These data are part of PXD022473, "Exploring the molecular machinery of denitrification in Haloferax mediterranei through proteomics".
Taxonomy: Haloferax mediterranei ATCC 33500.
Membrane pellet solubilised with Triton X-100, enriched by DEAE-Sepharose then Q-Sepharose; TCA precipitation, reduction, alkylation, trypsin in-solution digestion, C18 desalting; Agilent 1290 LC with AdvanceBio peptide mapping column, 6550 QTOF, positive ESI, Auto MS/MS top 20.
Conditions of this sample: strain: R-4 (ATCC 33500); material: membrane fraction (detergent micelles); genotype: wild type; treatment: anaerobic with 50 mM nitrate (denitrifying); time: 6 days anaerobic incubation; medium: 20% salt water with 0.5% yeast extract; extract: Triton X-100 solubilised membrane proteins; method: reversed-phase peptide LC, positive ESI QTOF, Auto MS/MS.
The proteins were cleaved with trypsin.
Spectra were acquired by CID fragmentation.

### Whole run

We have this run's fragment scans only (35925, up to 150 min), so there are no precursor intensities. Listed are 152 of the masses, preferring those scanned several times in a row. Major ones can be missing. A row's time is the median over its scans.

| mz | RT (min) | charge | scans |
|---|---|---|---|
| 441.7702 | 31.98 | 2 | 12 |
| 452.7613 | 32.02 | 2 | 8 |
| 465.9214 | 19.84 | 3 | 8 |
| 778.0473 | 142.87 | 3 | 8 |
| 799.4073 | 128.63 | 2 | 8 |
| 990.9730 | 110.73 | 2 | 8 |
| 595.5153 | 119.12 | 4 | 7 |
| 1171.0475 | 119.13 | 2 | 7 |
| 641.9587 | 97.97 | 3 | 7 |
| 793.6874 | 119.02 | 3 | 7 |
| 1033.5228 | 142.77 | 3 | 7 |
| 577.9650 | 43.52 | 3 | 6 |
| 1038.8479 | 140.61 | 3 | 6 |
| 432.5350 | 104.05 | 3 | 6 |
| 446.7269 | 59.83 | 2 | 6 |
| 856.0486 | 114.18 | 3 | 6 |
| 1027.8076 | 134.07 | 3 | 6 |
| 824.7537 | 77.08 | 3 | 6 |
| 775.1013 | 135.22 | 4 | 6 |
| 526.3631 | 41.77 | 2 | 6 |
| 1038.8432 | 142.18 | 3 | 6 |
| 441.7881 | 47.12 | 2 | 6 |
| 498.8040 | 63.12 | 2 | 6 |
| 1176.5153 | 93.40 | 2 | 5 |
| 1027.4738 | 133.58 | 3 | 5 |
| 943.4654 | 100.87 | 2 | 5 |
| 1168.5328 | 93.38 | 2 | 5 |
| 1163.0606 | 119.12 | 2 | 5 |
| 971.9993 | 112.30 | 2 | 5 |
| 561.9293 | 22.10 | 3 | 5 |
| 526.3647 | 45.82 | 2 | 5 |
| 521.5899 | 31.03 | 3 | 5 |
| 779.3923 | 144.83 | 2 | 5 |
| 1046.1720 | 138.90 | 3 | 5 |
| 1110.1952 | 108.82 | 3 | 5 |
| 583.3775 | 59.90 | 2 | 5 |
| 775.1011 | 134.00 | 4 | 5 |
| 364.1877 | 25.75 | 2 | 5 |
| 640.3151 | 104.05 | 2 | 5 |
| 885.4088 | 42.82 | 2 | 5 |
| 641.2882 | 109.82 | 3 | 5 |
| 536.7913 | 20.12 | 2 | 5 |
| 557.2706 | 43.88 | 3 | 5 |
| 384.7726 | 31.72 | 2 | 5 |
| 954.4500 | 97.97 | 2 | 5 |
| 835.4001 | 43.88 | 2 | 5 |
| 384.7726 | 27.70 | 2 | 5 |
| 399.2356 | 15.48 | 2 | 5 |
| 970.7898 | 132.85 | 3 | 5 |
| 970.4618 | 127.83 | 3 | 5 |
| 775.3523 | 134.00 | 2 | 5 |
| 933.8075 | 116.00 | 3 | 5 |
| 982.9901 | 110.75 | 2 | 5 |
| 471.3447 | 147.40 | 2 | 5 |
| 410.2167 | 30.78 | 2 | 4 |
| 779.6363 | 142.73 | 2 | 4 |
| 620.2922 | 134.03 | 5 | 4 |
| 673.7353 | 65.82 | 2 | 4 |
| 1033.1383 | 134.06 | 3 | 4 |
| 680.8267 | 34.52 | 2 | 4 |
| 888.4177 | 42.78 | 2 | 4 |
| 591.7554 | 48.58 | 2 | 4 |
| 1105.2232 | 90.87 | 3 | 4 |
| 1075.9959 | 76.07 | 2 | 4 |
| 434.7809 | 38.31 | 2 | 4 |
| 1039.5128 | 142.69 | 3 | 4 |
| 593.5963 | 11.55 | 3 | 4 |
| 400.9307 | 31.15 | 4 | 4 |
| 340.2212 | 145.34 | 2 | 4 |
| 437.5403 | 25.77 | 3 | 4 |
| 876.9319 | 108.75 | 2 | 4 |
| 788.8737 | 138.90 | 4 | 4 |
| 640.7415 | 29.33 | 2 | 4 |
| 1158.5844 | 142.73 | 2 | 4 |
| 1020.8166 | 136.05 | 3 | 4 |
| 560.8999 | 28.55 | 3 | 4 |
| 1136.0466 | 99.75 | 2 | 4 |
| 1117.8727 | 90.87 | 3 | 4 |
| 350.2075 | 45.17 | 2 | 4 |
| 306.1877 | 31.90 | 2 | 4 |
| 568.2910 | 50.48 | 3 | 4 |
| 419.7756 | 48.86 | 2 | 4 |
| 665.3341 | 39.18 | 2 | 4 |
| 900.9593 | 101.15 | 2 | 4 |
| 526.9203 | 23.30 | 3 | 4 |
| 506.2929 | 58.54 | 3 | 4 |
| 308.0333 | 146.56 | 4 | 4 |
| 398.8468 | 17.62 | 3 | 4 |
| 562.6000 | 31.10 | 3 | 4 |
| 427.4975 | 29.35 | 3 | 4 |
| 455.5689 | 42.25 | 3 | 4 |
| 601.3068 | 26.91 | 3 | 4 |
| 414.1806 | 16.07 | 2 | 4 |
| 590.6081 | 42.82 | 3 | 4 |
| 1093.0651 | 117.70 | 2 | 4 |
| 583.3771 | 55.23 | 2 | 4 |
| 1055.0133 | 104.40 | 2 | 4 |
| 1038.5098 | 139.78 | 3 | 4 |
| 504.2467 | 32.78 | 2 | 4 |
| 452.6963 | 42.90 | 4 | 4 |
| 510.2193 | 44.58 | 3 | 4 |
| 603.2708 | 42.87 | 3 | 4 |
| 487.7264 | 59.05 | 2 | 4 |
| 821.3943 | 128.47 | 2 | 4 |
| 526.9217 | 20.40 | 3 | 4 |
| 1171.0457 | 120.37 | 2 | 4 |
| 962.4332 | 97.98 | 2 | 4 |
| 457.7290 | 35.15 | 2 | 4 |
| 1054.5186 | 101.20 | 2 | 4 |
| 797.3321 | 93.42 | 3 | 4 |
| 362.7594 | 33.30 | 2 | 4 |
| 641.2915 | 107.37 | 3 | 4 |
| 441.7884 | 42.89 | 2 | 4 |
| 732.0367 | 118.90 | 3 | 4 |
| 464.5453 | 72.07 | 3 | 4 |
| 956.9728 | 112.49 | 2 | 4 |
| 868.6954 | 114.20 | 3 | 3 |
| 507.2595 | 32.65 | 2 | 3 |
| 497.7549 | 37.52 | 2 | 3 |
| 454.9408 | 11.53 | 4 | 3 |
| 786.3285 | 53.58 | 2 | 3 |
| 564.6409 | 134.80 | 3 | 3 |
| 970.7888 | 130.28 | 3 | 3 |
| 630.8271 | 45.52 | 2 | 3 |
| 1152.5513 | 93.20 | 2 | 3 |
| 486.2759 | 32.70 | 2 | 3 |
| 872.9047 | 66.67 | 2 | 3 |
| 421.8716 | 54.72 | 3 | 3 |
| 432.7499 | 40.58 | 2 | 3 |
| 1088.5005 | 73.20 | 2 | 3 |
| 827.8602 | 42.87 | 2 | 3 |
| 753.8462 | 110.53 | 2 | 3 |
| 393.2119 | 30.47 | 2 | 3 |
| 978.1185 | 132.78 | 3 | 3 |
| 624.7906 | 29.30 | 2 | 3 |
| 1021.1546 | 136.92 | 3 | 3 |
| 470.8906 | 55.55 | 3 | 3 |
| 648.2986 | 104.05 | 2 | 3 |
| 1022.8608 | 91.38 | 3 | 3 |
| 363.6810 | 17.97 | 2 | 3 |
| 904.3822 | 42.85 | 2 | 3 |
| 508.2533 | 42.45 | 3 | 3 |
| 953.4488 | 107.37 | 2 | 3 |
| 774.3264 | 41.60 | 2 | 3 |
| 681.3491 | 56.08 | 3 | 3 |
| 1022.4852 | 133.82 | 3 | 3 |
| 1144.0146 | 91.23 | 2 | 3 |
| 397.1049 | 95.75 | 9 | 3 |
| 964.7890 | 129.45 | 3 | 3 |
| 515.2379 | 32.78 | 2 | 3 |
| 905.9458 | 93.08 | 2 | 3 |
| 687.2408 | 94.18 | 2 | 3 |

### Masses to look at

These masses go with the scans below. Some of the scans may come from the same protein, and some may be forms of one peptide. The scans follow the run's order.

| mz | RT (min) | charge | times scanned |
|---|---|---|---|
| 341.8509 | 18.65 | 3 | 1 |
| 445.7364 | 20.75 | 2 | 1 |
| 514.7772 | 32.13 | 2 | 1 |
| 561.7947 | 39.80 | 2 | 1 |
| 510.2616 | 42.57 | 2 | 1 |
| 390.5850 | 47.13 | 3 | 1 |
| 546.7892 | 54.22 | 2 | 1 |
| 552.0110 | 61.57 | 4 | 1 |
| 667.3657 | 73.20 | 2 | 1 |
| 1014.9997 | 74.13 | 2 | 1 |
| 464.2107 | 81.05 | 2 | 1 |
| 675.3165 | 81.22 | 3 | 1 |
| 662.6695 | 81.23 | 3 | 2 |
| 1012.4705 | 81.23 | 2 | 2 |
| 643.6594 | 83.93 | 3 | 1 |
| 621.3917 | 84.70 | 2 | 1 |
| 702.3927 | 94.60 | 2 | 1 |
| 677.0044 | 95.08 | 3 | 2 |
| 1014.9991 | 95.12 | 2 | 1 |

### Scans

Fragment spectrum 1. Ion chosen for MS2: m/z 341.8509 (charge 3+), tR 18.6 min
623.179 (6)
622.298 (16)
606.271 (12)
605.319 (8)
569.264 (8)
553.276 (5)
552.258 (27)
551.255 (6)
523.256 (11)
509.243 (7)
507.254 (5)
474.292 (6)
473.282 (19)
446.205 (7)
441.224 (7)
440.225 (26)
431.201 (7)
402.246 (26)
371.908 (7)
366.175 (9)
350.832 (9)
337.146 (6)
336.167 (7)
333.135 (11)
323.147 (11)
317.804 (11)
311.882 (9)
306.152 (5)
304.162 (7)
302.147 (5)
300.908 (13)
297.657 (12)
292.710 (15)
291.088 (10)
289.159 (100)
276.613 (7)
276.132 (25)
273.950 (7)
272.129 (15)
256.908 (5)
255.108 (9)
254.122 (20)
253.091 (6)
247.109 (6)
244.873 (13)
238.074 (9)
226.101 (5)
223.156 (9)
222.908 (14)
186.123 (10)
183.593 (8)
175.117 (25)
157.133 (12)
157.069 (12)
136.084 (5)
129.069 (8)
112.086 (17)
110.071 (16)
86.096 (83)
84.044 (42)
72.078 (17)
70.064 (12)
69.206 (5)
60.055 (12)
Likeliest peptide: DHLGQAINR
Probability: 99%
Alternative assignments: -
From: CBS domain-containing protein (cbs, I3R769)
Peak annotations: imm(Q-NH3) = 84.044, imm(L/I) = 86.096, imm(H) = 110.071, imm(R-NH3) = 112.086, y(1) = 175.117, b(3)++ = 183.593, b(2) = 253.091, b(5)++ = 276.132, y(2) = 289.159, precursor-NH3+++ = 336.167, b(3) = 366.175, y(3) = 402.246, y(4) = 473.282, b(5) = 551.255, b(6) = 622.298

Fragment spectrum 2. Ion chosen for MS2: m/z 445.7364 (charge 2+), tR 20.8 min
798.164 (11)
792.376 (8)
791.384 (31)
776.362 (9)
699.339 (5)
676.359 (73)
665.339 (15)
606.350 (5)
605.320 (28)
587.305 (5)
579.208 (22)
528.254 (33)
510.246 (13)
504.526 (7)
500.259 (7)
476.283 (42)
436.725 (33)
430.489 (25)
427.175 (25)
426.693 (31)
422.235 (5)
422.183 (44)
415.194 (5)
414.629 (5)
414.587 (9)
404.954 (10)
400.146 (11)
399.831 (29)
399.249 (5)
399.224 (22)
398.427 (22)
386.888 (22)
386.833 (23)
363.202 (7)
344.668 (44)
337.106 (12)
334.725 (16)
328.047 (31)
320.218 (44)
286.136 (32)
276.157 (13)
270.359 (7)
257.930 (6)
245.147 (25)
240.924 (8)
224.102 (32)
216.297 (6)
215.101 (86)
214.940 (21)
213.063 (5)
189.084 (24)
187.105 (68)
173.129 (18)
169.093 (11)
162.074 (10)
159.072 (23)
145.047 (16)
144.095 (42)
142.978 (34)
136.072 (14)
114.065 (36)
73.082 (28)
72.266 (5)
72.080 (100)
Likeliest peptide: VDAELSTR
Probability: 99%
Alternative assignments: -
From: Aspartate--tRNA(Asp/Asn) ligase (aspS, I3R2A4)
Peak annotations: imm(V) = 72.080, a(2) = 187.105, b(2) = 215.101, b(3) = 286.136, precursor-H2O++ = 436.725, y(4) = 476.283, b(5)-H2O = 510.246, y(5)-H2O = 587.305, y(5) = 605.320, y(6) = 676.359, y(7) = 791.384

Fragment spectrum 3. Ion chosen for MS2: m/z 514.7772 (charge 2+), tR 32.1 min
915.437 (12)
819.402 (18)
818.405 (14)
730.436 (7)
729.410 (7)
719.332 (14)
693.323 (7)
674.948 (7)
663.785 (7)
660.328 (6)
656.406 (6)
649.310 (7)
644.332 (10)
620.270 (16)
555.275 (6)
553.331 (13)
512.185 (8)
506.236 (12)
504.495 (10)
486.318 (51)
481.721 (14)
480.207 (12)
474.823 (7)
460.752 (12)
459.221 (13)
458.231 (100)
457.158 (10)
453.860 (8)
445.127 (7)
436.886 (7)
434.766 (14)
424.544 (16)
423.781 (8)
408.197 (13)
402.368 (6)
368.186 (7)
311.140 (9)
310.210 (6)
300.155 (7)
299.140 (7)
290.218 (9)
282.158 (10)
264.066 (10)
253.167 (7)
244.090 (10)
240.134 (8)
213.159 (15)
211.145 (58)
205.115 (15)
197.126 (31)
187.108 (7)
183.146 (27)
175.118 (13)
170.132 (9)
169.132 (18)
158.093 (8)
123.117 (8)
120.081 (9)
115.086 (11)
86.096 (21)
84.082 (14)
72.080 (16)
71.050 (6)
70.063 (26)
Likeliest peptide: LPVVDSENR
Probability: 90%
Alternative assignments: -
From: CBS domain-containing protein (cbs, I3R769)
Peak annotations: imm(P) = 70.063, imm(V) = 72.080, imm(L/I) = 86.096, y(1)-NH3 = 158.093, y(1) = 175.118, a(2) = 183.146, b(2) = 211.145, b(3) = 310.210, y(8)++ = 458.231, y(5) = 620.270, y(6) = 719.332, y(7) = 818.405, y(8) = 915.437

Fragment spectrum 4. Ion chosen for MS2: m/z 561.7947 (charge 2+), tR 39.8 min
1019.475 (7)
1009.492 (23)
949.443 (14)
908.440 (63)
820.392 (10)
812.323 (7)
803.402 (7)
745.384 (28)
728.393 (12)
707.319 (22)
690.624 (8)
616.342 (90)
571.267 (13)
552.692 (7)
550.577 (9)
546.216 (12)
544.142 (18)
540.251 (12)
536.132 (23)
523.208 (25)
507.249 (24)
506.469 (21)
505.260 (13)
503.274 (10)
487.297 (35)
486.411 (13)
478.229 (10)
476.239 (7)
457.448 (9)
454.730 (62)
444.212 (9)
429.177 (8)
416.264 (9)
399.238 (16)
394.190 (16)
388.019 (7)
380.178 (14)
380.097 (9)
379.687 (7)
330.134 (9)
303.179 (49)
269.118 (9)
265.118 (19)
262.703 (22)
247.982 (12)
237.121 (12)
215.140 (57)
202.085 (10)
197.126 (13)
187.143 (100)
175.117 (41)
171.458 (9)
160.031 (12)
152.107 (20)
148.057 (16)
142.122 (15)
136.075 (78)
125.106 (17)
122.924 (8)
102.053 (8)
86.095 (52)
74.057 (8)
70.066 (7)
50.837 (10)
Likeliest peptide: LTYEEAIQR
Probability: 99%
Alternative assignments: -
From: Aspartate--tRNA(Asp/Asn) ligase (aspS, I3R2A4)
Peak annotations: imm(L/I) = 86.095, imm(Y) = 136.075, y(1) = 175.117, a(2) = 187.143, b(2)-H2O = 197.126, b(2) = 215.140, internal TY = 265.118, y(2) = 303.179, y(3)-NH3 = 399.238, y(3) = 416.264, y(7)++ = 454.730, y(4) = 487.297, y(8)++ = 505.260, b(4) = 507.249, internal TYEE = 523.208, y(5) = 616.342, b(6) = 707.319, y(6) = 745.384, b(7) = 820.392, y(7) = 908.440, y(8) = 1009.492

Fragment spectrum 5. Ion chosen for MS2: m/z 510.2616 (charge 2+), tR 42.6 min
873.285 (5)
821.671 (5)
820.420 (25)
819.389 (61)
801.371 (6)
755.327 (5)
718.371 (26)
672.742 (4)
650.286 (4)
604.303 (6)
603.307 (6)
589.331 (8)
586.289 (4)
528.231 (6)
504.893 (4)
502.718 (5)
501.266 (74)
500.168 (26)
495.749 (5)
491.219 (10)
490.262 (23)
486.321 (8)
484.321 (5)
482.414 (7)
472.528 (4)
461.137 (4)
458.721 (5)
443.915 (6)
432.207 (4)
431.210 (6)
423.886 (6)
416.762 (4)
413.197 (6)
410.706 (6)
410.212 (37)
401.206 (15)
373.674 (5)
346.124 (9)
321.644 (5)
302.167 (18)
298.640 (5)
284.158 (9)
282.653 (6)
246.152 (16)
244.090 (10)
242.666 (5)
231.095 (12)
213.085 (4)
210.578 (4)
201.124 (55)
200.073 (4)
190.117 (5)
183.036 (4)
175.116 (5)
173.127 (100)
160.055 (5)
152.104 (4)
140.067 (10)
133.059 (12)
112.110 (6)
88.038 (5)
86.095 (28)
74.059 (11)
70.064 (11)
Likeliest peptide: SLTDELDAR
Probability: 90%
Alternative assignments: -
From: Uncharacterized protein (HFX_1021, I3R3C9)
Peak annotations: imm(T) = 74.059, imm(L/I) = 86.095, imm(D) = 88.038, a(2) = 173.127, y(1) = 175.116, b(2) = 201.124, y(2) = 246.152, b(3)-H2O = 284.158, b(3) = 302.167, internal TDE = 346.124, b(5)-H2O = 528.231, y(5)-NH3 = 586.289, y(5) = 603.307, y(7)-H2O = 801.371, y(7) = 819.389

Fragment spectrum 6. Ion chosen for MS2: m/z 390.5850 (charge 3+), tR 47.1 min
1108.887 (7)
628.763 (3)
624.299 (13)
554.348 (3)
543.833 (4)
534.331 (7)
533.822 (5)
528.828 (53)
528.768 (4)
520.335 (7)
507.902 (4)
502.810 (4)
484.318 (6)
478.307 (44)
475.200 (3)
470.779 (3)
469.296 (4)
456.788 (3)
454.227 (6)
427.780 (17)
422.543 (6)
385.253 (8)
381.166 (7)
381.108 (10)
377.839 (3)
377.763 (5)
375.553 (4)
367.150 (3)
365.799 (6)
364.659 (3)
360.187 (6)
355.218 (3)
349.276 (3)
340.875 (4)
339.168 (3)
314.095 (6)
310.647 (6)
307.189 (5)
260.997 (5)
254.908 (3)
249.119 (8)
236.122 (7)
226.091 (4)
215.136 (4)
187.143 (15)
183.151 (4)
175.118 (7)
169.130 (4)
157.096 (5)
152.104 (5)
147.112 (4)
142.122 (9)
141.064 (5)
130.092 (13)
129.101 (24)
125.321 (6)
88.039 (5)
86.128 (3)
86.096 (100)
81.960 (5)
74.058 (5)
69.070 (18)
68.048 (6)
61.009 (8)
Likeliest peptide: ITTTLRPLVR
Probability: 75%
Alternative assignments: -
From: DUF502 domain-containing protein (HFX_0378, I3R1K4), if the peptide is right
Peak annotations: imm(T) = 74.058, imm(L/I) = 86.096, y(1) = 175.118, a(2) = 187.143, b(2) = 215.136, y(7)++ = 427.780, y(8)-H2O++ = 469.296, y(8)++ = 478.307, y(4) = 484.318, y(9)++ = 528.828

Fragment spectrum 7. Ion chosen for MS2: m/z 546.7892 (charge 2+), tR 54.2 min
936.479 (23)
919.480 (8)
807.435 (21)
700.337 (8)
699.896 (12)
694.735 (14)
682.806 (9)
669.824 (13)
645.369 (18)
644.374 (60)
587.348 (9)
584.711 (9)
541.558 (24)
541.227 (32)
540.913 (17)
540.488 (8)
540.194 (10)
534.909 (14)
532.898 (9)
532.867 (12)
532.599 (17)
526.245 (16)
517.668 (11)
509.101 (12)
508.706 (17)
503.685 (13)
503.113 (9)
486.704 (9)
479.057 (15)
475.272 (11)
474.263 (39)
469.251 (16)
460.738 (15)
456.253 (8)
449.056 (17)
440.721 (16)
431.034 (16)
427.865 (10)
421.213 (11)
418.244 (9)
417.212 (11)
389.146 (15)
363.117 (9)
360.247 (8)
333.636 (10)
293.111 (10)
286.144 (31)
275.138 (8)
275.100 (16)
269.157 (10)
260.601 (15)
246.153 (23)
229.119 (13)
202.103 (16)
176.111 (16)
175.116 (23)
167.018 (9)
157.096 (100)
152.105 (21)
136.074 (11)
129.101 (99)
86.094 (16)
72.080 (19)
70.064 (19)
Likeliest peptide: GVEYGLDIAR
Probability: 99%
Alternative assignments: -
From: Universal stress protein (usp26, I3R9Z5)
Peak annotations: imm(V) = 72.080, imm(L/I) = 86.094, a(2) = 129.101, imm(Y) = 136.074, b(2) = 157.096, y(1) = 175.116, internal VE = 229.119, y(2) = 246.153, internal EY-H2O = 275.100, b(3) = 286.144, internal EY = 293.111, y(4)-H2O = 456.253, y(4) = 474.263, y(5) = 587.348, y(6) = 644.374, y(7) = 807.435, y(8) = 936.479

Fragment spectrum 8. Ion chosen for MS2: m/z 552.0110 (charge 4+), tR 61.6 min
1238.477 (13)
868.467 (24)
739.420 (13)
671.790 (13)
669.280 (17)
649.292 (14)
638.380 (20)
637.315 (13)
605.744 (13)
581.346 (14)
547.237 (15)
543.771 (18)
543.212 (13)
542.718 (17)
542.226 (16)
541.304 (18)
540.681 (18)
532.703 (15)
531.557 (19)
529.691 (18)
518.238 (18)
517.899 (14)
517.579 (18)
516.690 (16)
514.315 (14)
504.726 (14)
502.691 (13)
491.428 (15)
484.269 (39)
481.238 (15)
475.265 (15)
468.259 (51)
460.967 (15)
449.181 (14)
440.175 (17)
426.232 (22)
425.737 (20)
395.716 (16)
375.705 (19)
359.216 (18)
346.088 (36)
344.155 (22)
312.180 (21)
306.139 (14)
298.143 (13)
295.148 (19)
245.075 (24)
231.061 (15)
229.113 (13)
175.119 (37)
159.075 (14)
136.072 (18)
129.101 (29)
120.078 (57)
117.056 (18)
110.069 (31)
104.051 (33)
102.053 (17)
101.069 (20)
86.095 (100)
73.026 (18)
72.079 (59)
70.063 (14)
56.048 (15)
Likeliest peptide: FEKDEMDDDLVETGLGVHR
Probability: 99%
Alternative assignments: -
From: Aspartate--tRNA(Asp/Asn) ligase (aspS, I3R2A4)
Peak annotations: imm(V) = 72.079, imm(L/I) = 86.095, imm(M) = 104.051, imm(H) = 110.069, imm(F) = 120.078, internal TG = 159.075, y(1) = 175.119, internal DD = 231.061, internal DE = 245.075, y(2)-NH3 = 295.148, y(2) = 312.180, internal DDD = 346.088, y(8)-H2O++ = 425.737, y(4) = 468.259, y(9)-H2O++ = 475.265, y(9)++ = 484.269, y(5) = 581.346, y(6) = 638.380, b(5) = 649.292, b(11)++ = 669.280, y(7) = 739.420, y(8) = 868.467, b(10) = 1238.477

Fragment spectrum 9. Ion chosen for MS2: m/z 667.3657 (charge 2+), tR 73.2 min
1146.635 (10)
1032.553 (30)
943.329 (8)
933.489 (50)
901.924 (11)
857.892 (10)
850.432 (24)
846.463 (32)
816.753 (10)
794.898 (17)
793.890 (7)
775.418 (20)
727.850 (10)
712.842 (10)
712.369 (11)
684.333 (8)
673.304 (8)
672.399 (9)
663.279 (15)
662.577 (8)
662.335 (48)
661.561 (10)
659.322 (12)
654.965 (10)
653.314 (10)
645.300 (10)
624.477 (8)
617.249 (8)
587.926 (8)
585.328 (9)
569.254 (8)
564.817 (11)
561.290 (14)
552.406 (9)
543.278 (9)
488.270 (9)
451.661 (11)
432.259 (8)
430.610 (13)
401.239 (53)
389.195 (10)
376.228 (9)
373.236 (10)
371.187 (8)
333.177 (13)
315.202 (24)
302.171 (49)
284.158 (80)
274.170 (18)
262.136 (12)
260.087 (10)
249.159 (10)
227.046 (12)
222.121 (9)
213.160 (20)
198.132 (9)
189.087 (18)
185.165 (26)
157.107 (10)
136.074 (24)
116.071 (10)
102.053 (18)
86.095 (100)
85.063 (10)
Likeliest peptide: STIVSAITEVADK
Probability: 99%
Alternative assignments: -
From: CBS domain-containing protein (cbs, I3R769)
Peak annotations: imm(L/I) = 86.095, imm(E) = 102.053, internal IV-CO = 185.165, b(2) = 189.087, internal IV = 213.160, y(2) = 262.136, b(3)-H2O = 284.158, b(3) = 302.171, y(3) = 333.177, b(4) = 401.239, b(5) = 488.270, y(5)-H2O = 543.278, y(5) = 561.290, y(11)-NH3++ = 564.817, y(6)-NH3 = 645.300, y(6) = 662.335, b(7) = 672.399, y(7) = 775.418, y(8) = 846.463, y(9) = 933.489, y(10) = 1032.553

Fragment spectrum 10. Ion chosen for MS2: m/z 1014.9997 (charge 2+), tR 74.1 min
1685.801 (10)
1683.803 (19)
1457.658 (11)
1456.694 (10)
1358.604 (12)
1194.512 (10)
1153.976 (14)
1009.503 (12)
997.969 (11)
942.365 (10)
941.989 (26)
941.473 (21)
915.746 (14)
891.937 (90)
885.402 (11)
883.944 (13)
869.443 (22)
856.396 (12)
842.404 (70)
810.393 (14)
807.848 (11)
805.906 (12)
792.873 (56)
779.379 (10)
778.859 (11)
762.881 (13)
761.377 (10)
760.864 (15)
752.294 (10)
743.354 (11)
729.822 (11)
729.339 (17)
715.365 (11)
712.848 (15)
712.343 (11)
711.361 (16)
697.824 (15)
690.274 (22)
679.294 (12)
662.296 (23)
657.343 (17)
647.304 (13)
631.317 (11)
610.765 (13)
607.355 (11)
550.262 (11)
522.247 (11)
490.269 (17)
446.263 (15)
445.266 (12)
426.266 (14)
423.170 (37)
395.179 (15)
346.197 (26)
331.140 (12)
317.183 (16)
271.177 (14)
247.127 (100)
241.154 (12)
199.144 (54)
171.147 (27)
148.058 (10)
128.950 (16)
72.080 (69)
Likeliest peptide: no reliable match

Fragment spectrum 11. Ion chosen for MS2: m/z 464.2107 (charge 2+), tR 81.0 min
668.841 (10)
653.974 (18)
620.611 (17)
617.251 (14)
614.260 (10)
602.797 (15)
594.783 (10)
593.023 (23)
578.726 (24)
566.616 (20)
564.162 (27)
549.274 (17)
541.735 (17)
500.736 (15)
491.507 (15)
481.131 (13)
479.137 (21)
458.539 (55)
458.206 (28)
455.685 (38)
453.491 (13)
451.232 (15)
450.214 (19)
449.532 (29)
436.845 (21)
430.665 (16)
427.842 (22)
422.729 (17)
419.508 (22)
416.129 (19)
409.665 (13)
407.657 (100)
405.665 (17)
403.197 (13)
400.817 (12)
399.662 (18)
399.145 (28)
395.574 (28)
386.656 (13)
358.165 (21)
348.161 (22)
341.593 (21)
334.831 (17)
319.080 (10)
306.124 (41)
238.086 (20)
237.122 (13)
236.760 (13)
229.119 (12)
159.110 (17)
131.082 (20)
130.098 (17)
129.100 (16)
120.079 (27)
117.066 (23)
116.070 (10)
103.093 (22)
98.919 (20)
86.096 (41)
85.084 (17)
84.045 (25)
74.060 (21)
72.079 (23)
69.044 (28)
Likeliest peptide: not identified

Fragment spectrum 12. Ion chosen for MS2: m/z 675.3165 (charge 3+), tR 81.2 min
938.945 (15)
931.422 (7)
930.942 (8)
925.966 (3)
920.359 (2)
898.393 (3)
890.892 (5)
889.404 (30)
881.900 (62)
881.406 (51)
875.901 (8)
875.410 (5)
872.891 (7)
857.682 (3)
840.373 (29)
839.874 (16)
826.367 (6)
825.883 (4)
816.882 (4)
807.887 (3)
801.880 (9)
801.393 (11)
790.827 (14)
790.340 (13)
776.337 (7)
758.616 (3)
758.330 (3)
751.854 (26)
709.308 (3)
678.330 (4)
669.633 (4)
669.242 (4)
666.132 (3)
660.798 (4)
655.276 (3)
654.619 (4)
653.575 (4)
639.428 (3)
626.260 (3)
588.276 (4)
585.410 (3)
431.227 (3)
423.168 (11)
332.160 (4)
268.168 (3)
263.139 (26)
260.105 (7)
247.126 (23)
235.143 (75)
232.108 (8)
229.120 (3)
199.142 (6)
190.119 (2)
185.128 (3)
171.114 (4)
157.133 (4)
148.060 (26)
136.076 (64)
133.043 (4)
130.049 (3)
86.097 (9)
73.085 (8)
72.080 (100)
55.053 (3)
Likeliest peptide: YVC(+57.02)VPHEQLGMVGAVVVE with a calcium ion in place of two protons (+37.947 Da); the site is not settled
Probability: 40%
Alternative assignments: -
From: Halocyanin (hcp5, I3R3N3), if the peptide is right
Peak annotations: imm(V) = 72.080, imm(L/I) = 86.097, y(1)-H2O = 130.049, imm(C(cam)) = 133.043, imm(Y) = 136.076, y(1) = 148.060, internal LG = 171.114, internal VV = 199.142, y(2)-H2O = 229.120, a(2) = 235.143, y(2) = 247.126, internal VC(+57.02) = 260.105, b(2) = 263.139, b(3) = 423.168, precursor-NH3+++ = 669.633, y(14)++ = 751.854, b(14)++ = 790.340, y(15)++ = 801.393, b(15)++ = 839.874, b(15)++ 13C = 840.373, y(16)-NH3++ = 872.891, y(16)++ = 881.406, b(16)++ = 889.404, y(17)++ = 930.942, b(17)++ = 938.945

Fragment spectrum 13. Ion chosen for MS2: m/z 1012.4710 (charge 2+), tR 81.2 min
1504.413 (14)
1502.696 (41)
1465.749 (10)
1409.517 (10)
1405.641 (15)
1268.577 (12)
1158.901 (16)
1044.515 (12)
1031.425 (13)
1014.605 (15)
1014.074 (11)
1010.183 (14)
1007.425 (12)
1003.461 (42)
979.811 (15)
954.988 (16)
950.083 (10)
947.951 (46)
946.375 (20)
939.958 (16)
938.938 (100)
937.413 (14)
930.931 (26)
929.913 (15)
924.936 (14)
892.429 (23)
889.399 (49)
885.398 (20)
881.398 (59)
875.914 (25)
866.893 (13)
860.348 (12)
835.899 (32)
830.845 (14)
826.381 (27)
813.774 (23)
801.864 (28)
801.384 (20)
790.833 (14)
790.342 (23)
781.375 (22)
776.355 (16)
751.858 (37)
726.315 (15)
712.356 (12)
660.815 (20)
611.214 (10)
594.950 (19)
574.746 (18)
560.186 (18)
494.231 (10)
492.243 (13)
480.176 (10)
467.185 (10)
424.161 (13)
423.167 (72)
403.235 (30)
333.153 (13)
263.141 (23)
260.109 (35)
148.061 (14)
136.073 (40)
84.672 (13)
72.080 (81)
Likeliest peptide: unidentified

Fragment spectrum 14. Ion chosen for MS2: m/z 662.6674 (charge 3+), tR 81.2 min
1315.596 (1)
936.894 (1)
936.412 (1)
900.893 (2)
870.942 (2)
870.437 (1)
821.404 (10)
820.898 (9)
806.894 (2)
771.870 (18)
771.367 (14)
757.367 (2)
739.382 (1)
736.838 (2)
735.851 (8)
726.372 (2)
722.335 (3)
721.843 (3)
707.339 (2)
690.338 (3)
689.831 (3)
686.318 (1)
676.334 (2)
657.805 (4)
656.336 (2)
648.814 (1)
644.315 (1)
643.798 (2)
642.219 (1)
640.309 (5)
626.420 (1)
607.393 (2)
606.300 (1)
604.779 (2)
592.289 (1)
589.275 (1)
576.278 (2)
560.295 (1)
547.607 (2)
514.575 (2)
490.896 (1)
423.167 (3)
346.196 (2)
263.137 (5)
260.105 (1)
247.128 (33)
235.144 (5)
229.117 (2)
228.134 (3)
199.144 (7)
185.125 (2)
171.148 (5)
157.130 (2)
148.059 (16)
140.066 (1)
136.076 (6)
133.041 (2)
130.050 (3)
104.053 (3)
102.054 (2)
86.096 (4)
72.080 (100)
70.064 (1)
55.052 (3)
Likeliest peptide: YVC(+57.02)VPHEQLGMVGAVVVE
Probability: 99%
Alternative assignments: -
From: Halocyanin (hcp5, I3R3N3)
Peak annotations: imm(P) = 70.064, imm(V) = 72.080, imm(L/I) = 86.096, imm(E) = 102.054, imm(M) = 104.053, y(1)-H2O = 130.050, imm(Y) = 136.076, y(1) = 148.059, internal VV-CO = 171.148, internal VV = 199.144, internal VGA = 228.134, y(2)-H2O = 229.117, a(2) = 235.144, y(2) = 247.128, internal VC(+57.02) = 260.105, b(2) = 263.137, y(3) = 346.196, b(3) = 423.167, b(10)++ = 592.289, b(11)++ = 657.805, b(12)++ = 707.339, b(13)++ = 735.851, b(14)++ = 771.367, b(14)++ 13C = 771.870, b(15)++ = 820.898, b(15)++ 13C = 821.404, b(16)++ = 870.437, b(16)++ 13C = 870.942

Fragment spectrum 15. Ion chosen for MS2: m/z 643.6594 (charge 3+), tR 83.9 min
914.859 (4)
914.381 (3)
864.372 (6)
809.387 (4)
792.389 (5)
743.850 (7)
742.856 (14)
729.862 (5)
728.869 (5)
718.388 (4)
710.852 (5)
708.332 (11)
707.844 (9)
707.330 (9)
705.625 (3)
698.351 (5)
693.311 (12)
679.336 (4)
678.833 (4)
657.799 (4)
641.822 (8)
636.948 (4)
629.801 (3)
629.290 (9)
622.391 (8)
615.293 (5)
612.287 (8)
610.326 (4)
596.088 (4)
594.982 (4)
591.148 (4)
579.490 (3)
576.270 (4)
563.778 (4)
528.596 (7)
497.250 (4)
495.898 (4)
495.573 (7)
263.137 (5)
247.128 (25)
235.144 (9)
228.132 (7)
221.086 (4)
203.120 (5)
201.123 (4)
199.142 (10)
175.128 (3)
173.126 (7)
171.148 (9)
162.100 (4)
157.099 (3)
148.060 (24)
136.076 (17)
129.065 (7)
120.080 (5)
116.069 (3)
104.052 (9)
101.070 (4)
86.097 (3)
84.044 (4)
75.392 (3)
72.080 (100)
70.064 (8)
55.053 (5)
Against scan 14, the neutral mass is about 57.02 Da lighter. Recurring here: that scan's b(2), y(1) and y(2). Shifted by that mass, divided by the ion's charge: that scan's b(10)++ to 563.778, b(11)++ to 629.290, b(12)++ to 678.833, b(13)++ to 707.330, b(14)++ to 742.856.
Likeliest peptide: YVCVPHEQLGMVGAVVVE
Probability: 99%
Alternative assignments: -
From: Halocyanin (hcp5, I3R3N3)
Peak annotations: imm(P) = 70.064, imm(V) = 72.080, imm(E-H2O) = 84.044, imm(L/I) = 86.097, imm(Q) = 101.070, imm(M) = 104.052, internal GA = 129.065, imm(Y) = 136.076, y(1) = 148.060, internal VG = 157.099, internal VV-CO = 171.148, internal VV = 199.142, internal VGA = 228.132, a(2) = 235.144, y(2) = 247.128, b(2) = 263.137, b(10)++ = 563.778, b(11)++ = 629.290, b(12)++ = 678.833, b(12)++ 13C = 679.336, b(13)++ = 707.330, b(14)++ = 742.856, b(15)++ = 792.389

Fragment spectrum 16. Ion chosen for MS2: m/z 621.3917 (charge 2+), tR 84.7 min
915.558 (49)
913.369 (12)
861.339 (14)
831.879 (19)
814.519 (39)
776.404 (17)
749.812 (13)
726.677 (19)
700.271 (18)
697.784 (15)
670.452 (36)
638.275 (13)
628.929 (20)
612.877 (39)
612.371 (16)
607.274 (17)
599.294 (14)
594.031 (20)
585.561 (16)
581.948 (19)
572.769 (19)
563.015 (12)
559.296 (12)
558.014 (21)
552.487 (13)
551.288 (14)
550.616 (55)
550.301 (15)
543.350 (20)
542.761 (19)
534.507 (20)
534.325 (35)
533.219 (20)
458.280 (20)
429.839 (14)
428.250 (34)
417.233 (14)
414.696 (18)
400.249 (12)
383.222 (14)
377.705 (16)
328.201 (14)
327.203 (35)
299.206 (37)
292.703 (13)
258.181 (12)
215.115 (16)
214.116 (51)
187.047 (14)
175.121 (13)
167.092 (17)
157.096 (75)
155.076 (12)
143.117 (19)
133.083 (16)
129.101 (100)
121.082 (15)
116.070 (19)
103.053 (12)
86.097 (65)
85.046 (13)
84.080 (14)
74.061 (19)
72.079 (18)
Likeliest peptide: GVGLTGSIGLLVR
Probability: 90%
Alternative assignments: -
From: Twitching motility protein PilT (HFX_1323, I3R474)
Peak annotations: imm(V) = 72.079, imm(T) = 74.061, imm(L/I) = 86.097, a(2) = 129.101, b(2) = 157.096, y(1) = 175.121, b(3) = 214.116, a(4) = 299.206, b(4) = 327.203, b(5) = 428.250, y(9)++ = 458.280, y(11)-H2O++ = 534.325, precursor-H2O++ = 612.371, precursor-NH3++ = 612.877, y(6) = 670.452, y(8) = 814.519, y(9) = 915.558

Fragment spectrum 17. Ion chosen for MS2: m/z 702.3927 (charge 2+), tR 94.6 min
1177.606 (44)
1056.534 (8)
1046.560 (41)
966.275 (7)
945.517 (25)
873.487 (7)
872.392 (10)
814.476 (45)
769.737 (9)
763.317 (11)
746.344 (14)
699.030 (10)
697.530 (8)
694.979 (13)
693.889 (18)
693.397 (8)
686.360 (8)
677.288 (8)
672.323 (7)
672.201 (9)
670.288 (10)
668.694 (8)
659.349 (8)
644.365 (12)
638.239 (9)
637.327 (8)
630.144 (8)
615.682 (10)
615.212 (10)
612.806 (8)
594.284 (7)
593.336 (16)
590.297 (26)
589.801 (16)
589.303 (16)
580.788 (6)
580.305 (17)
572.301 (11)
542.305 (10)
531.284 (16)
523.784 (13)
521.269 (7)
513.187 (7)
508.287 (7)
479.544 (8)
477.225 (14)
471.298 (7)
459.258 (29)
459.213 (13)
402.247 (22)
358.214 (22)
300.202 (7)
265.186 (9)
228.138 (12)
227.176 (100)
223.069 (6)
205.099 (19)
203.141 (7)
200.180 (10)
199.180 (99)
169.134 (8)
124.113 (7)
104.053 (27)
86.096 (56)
Likeliest peptide: LIMTMLGLENIR
Probability: 99%
Alternative assignments: -
From: Aspartate--tRNA(Asp/Asn) ligase (aspS, I3R2A4)
Peak annotations: imm(L/I) = 86.096, imm(M) = 104.053, a(2) = 199.180, b(2) = 227.176, b(3) = 358.214, y(3) = 402.247, b(4) = 459.258, y(9)++ = 523.784, y(4) = 531.284, b(5)-H2O = 572.301, y(10)-H2O++ = 580.305, y(10)-NH3++ = 580.788, y(10)++ = 589.303, y(10)++ 13C = 589.801, b(5) = 590.297, y(11)-NH3++ = 637.327, y(5) = 644.365, precursor-H2O++ = 693.397, precursor-NH3++ = 693.889, y(7) = 814.476, b(8) = 873.487, y(8) = 945.517, y(9) = 1046.560, y(10) = 1177.606

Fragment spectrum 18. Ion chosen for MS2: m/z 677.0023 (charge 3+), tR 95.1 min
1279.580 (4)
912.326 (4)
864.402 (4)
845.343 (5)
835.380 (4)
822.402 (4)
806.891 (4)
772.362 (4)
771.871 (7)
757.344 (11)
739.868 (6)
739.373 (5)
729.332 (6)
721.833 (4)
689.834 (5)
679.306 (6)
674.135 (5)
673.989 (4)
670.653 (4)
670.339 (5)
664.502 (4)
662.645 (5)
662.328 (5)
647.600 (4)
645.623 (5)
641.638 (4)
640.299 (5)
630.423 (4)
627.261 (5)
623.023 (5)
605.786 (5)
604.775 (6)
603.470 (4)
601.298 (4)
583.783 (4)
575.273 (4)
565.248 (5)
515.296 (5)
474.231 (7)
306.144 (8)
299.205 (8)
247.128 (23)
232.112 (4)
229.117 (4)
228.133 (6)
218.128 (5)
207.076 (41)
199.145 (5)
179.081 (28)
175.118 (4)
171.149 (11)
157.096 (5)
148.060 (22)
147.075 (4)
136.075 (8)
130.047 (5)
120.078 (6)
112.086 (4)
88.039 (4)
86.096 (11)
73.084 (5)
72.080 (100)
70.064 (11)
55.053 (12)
Likeliest peptide: (+43.01)-YVC(+57.02)VPHEQLGMVGAVVVE
Probability: 40%
Alternative assignments: -
From: Halocyanin (hcp5, I3R3N3), if the peptide is right
Peak annotations: imm(P) = 70.064, imm(V) = 72.080, imm(V) 13C = 73.084, imm(L/I) = 86.096, y(1)-H2O = 130.047, imm(Y) = 136.075, y(1) = 148.060, internal VG = 157.096, internal VV-CO = 171.149, a(1) = 179.081, internal VV = 199.145, b(1) = 207.076, internal VGA = 228.133, y(2)-H2O = 229.117, y(2) = 247.128, b(2) = 306.144, b(4) = 565.248, b(10)-H2O++ = 604.775, b(11)++ = 679.306, b(13)++ = 757.344

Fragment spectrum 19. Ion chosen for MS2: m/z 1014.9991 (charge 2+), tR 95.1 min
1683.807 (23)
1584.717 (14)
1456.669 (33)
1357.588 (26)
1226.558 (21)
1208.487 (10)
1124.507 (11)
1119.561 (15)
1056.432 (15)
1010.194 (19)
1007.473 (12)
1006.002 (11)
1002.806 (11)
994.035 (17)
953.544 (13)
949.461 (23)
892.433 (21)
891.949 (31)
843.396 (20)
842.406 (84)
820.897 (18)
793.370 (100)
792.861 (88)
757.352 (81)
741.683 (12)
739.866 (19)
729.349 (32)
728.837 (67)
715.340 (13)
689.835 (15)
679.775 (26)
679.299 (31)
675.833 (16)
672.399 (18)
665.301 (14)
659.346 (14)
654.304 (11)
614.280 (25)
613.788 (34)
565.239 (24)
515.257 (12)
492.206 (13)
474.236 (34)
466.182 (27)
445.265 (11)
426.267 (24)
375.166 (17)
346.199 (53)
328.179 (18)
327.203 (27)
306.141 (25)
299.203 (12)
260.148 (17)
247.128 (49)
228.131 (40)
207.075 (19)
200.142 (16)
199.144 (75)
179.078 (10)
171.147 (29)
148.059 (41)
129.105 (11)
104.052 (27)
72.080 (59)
Likeliest peptide: (+43.01)-YVC(+57.02)VPHEQLGMVGAVVVE
Probability: 30%
Alternative assignments: -
From: Halocyanin (hcp5, I3R3N3), if the peptide is right
Peak annotations: imm(V) = 72.080, imm(M) = 104.052, y(1) = 148.059, internal VV-CO = 171.147, a(1) = 179.078, internal VV = 199.144, b(1) = 207.075, y(2) = 247.128, b(2) = 306.141, internal VGAV = 327.203, y(3) = 346.199, y(4) = 445.265, b(3) = 466.182, b(4) = 565.239, b(10)++ = 613.788, y(7) = 672.399, y(13)-NH3++ = 675.833, b(11)++ = 679.299, b(12)++ = 728.837, b(13)++ = 757.352, b(14)++ = 792.861, b(14)++ 13C = 793.370, b(15)++ = 842.406, b(16)++ = 891.949, precursor-H2O++ = 1006.002, b(10) = 1226.558, b(11) = 1357.588, b(12) = 1456.669, b(14) = 1584.717, b(15) = 1683.807

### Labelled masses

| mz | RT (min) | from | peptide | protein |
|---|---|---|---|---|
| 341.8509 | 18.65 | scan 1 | DHLGQAINR | cbs |
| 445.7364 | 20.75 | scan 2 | VDAELSTR | aspS |
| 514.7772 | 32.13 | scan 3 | LPVVDSENR | cbs |
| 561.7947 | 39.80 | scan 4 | LTYEEAIQR | aspS |
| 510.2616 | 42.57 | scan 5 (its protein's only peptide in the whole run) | SLTDELDAR | Uncharacterized protein (I3R3C9) (rests on one peptide) |
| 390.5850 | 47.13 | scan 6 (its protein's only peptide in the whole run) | ITTTLRPLVR (uncertain) | DUF502 domain-containing protein (I3R1K4), if the peptide is right (rests on one peptide) |
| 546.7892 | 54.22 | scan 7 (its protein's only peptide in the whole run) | GVEYGLDIAR | usp26 (rests on one peptide) |
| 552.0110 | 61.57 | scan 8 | FEKDEMDDDLVETGLGVHR | aspS |
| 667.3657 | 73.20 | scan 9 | STIVSAITEVADK | cbs |
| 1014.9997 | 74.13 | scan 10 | unknown | - |
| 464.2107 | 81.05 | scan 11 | unknown | - |
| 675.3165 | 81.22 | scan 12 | YVC(+57.02)VPHEQLGMVGAVVVE, carrying a calcium ion in place of two protons (+37.947 Da) at an undetermined site (only a guess) | hcp5, if the peptide is right |
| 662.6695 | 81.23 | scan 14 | YVC(+57.02)VPHEQLGMVGAVVVE | hcp5 |
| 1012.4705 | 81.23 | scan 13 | unknown | - |
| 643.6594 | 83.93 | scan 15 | YVCVPHEQLGMVGAVVVE | hcp5 |
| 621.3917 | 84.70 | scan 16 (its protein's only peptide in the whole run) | GVGLTGSIGLLVR | Twitching motility protein PilT (I3R474) (rests on one peptide) |
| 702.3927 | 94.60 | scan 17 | LIMTMLGLENIR | aspS |
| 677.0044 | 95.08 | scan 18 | (+43.01)-YVC(+57.02)VPHEQLGMVGAVVVE (only a guess) | hcp5, if the peptide is right |
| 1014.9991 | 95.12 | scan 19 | (+43.01)-YVC(+57.02)VPHEQLGMVGAVVVE (only a guess) | hcp5, if the peptide is right |

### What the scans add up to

- Scans 1, 3 and 9: 3 peptides of CBS domain-containing protein (cbs, I3R769). These scans cover residues 139-147, 156-164 and 282-294 of its 380 residues.
- Scans 2, 4, 8 and 17: 4 peptides of Aspartate--tRNA(Asp/Asn) ligase (aspS, I3R2A4). These scans cover residues 47-65, 110-117, 281-289 and 409-420 of its 434 residues.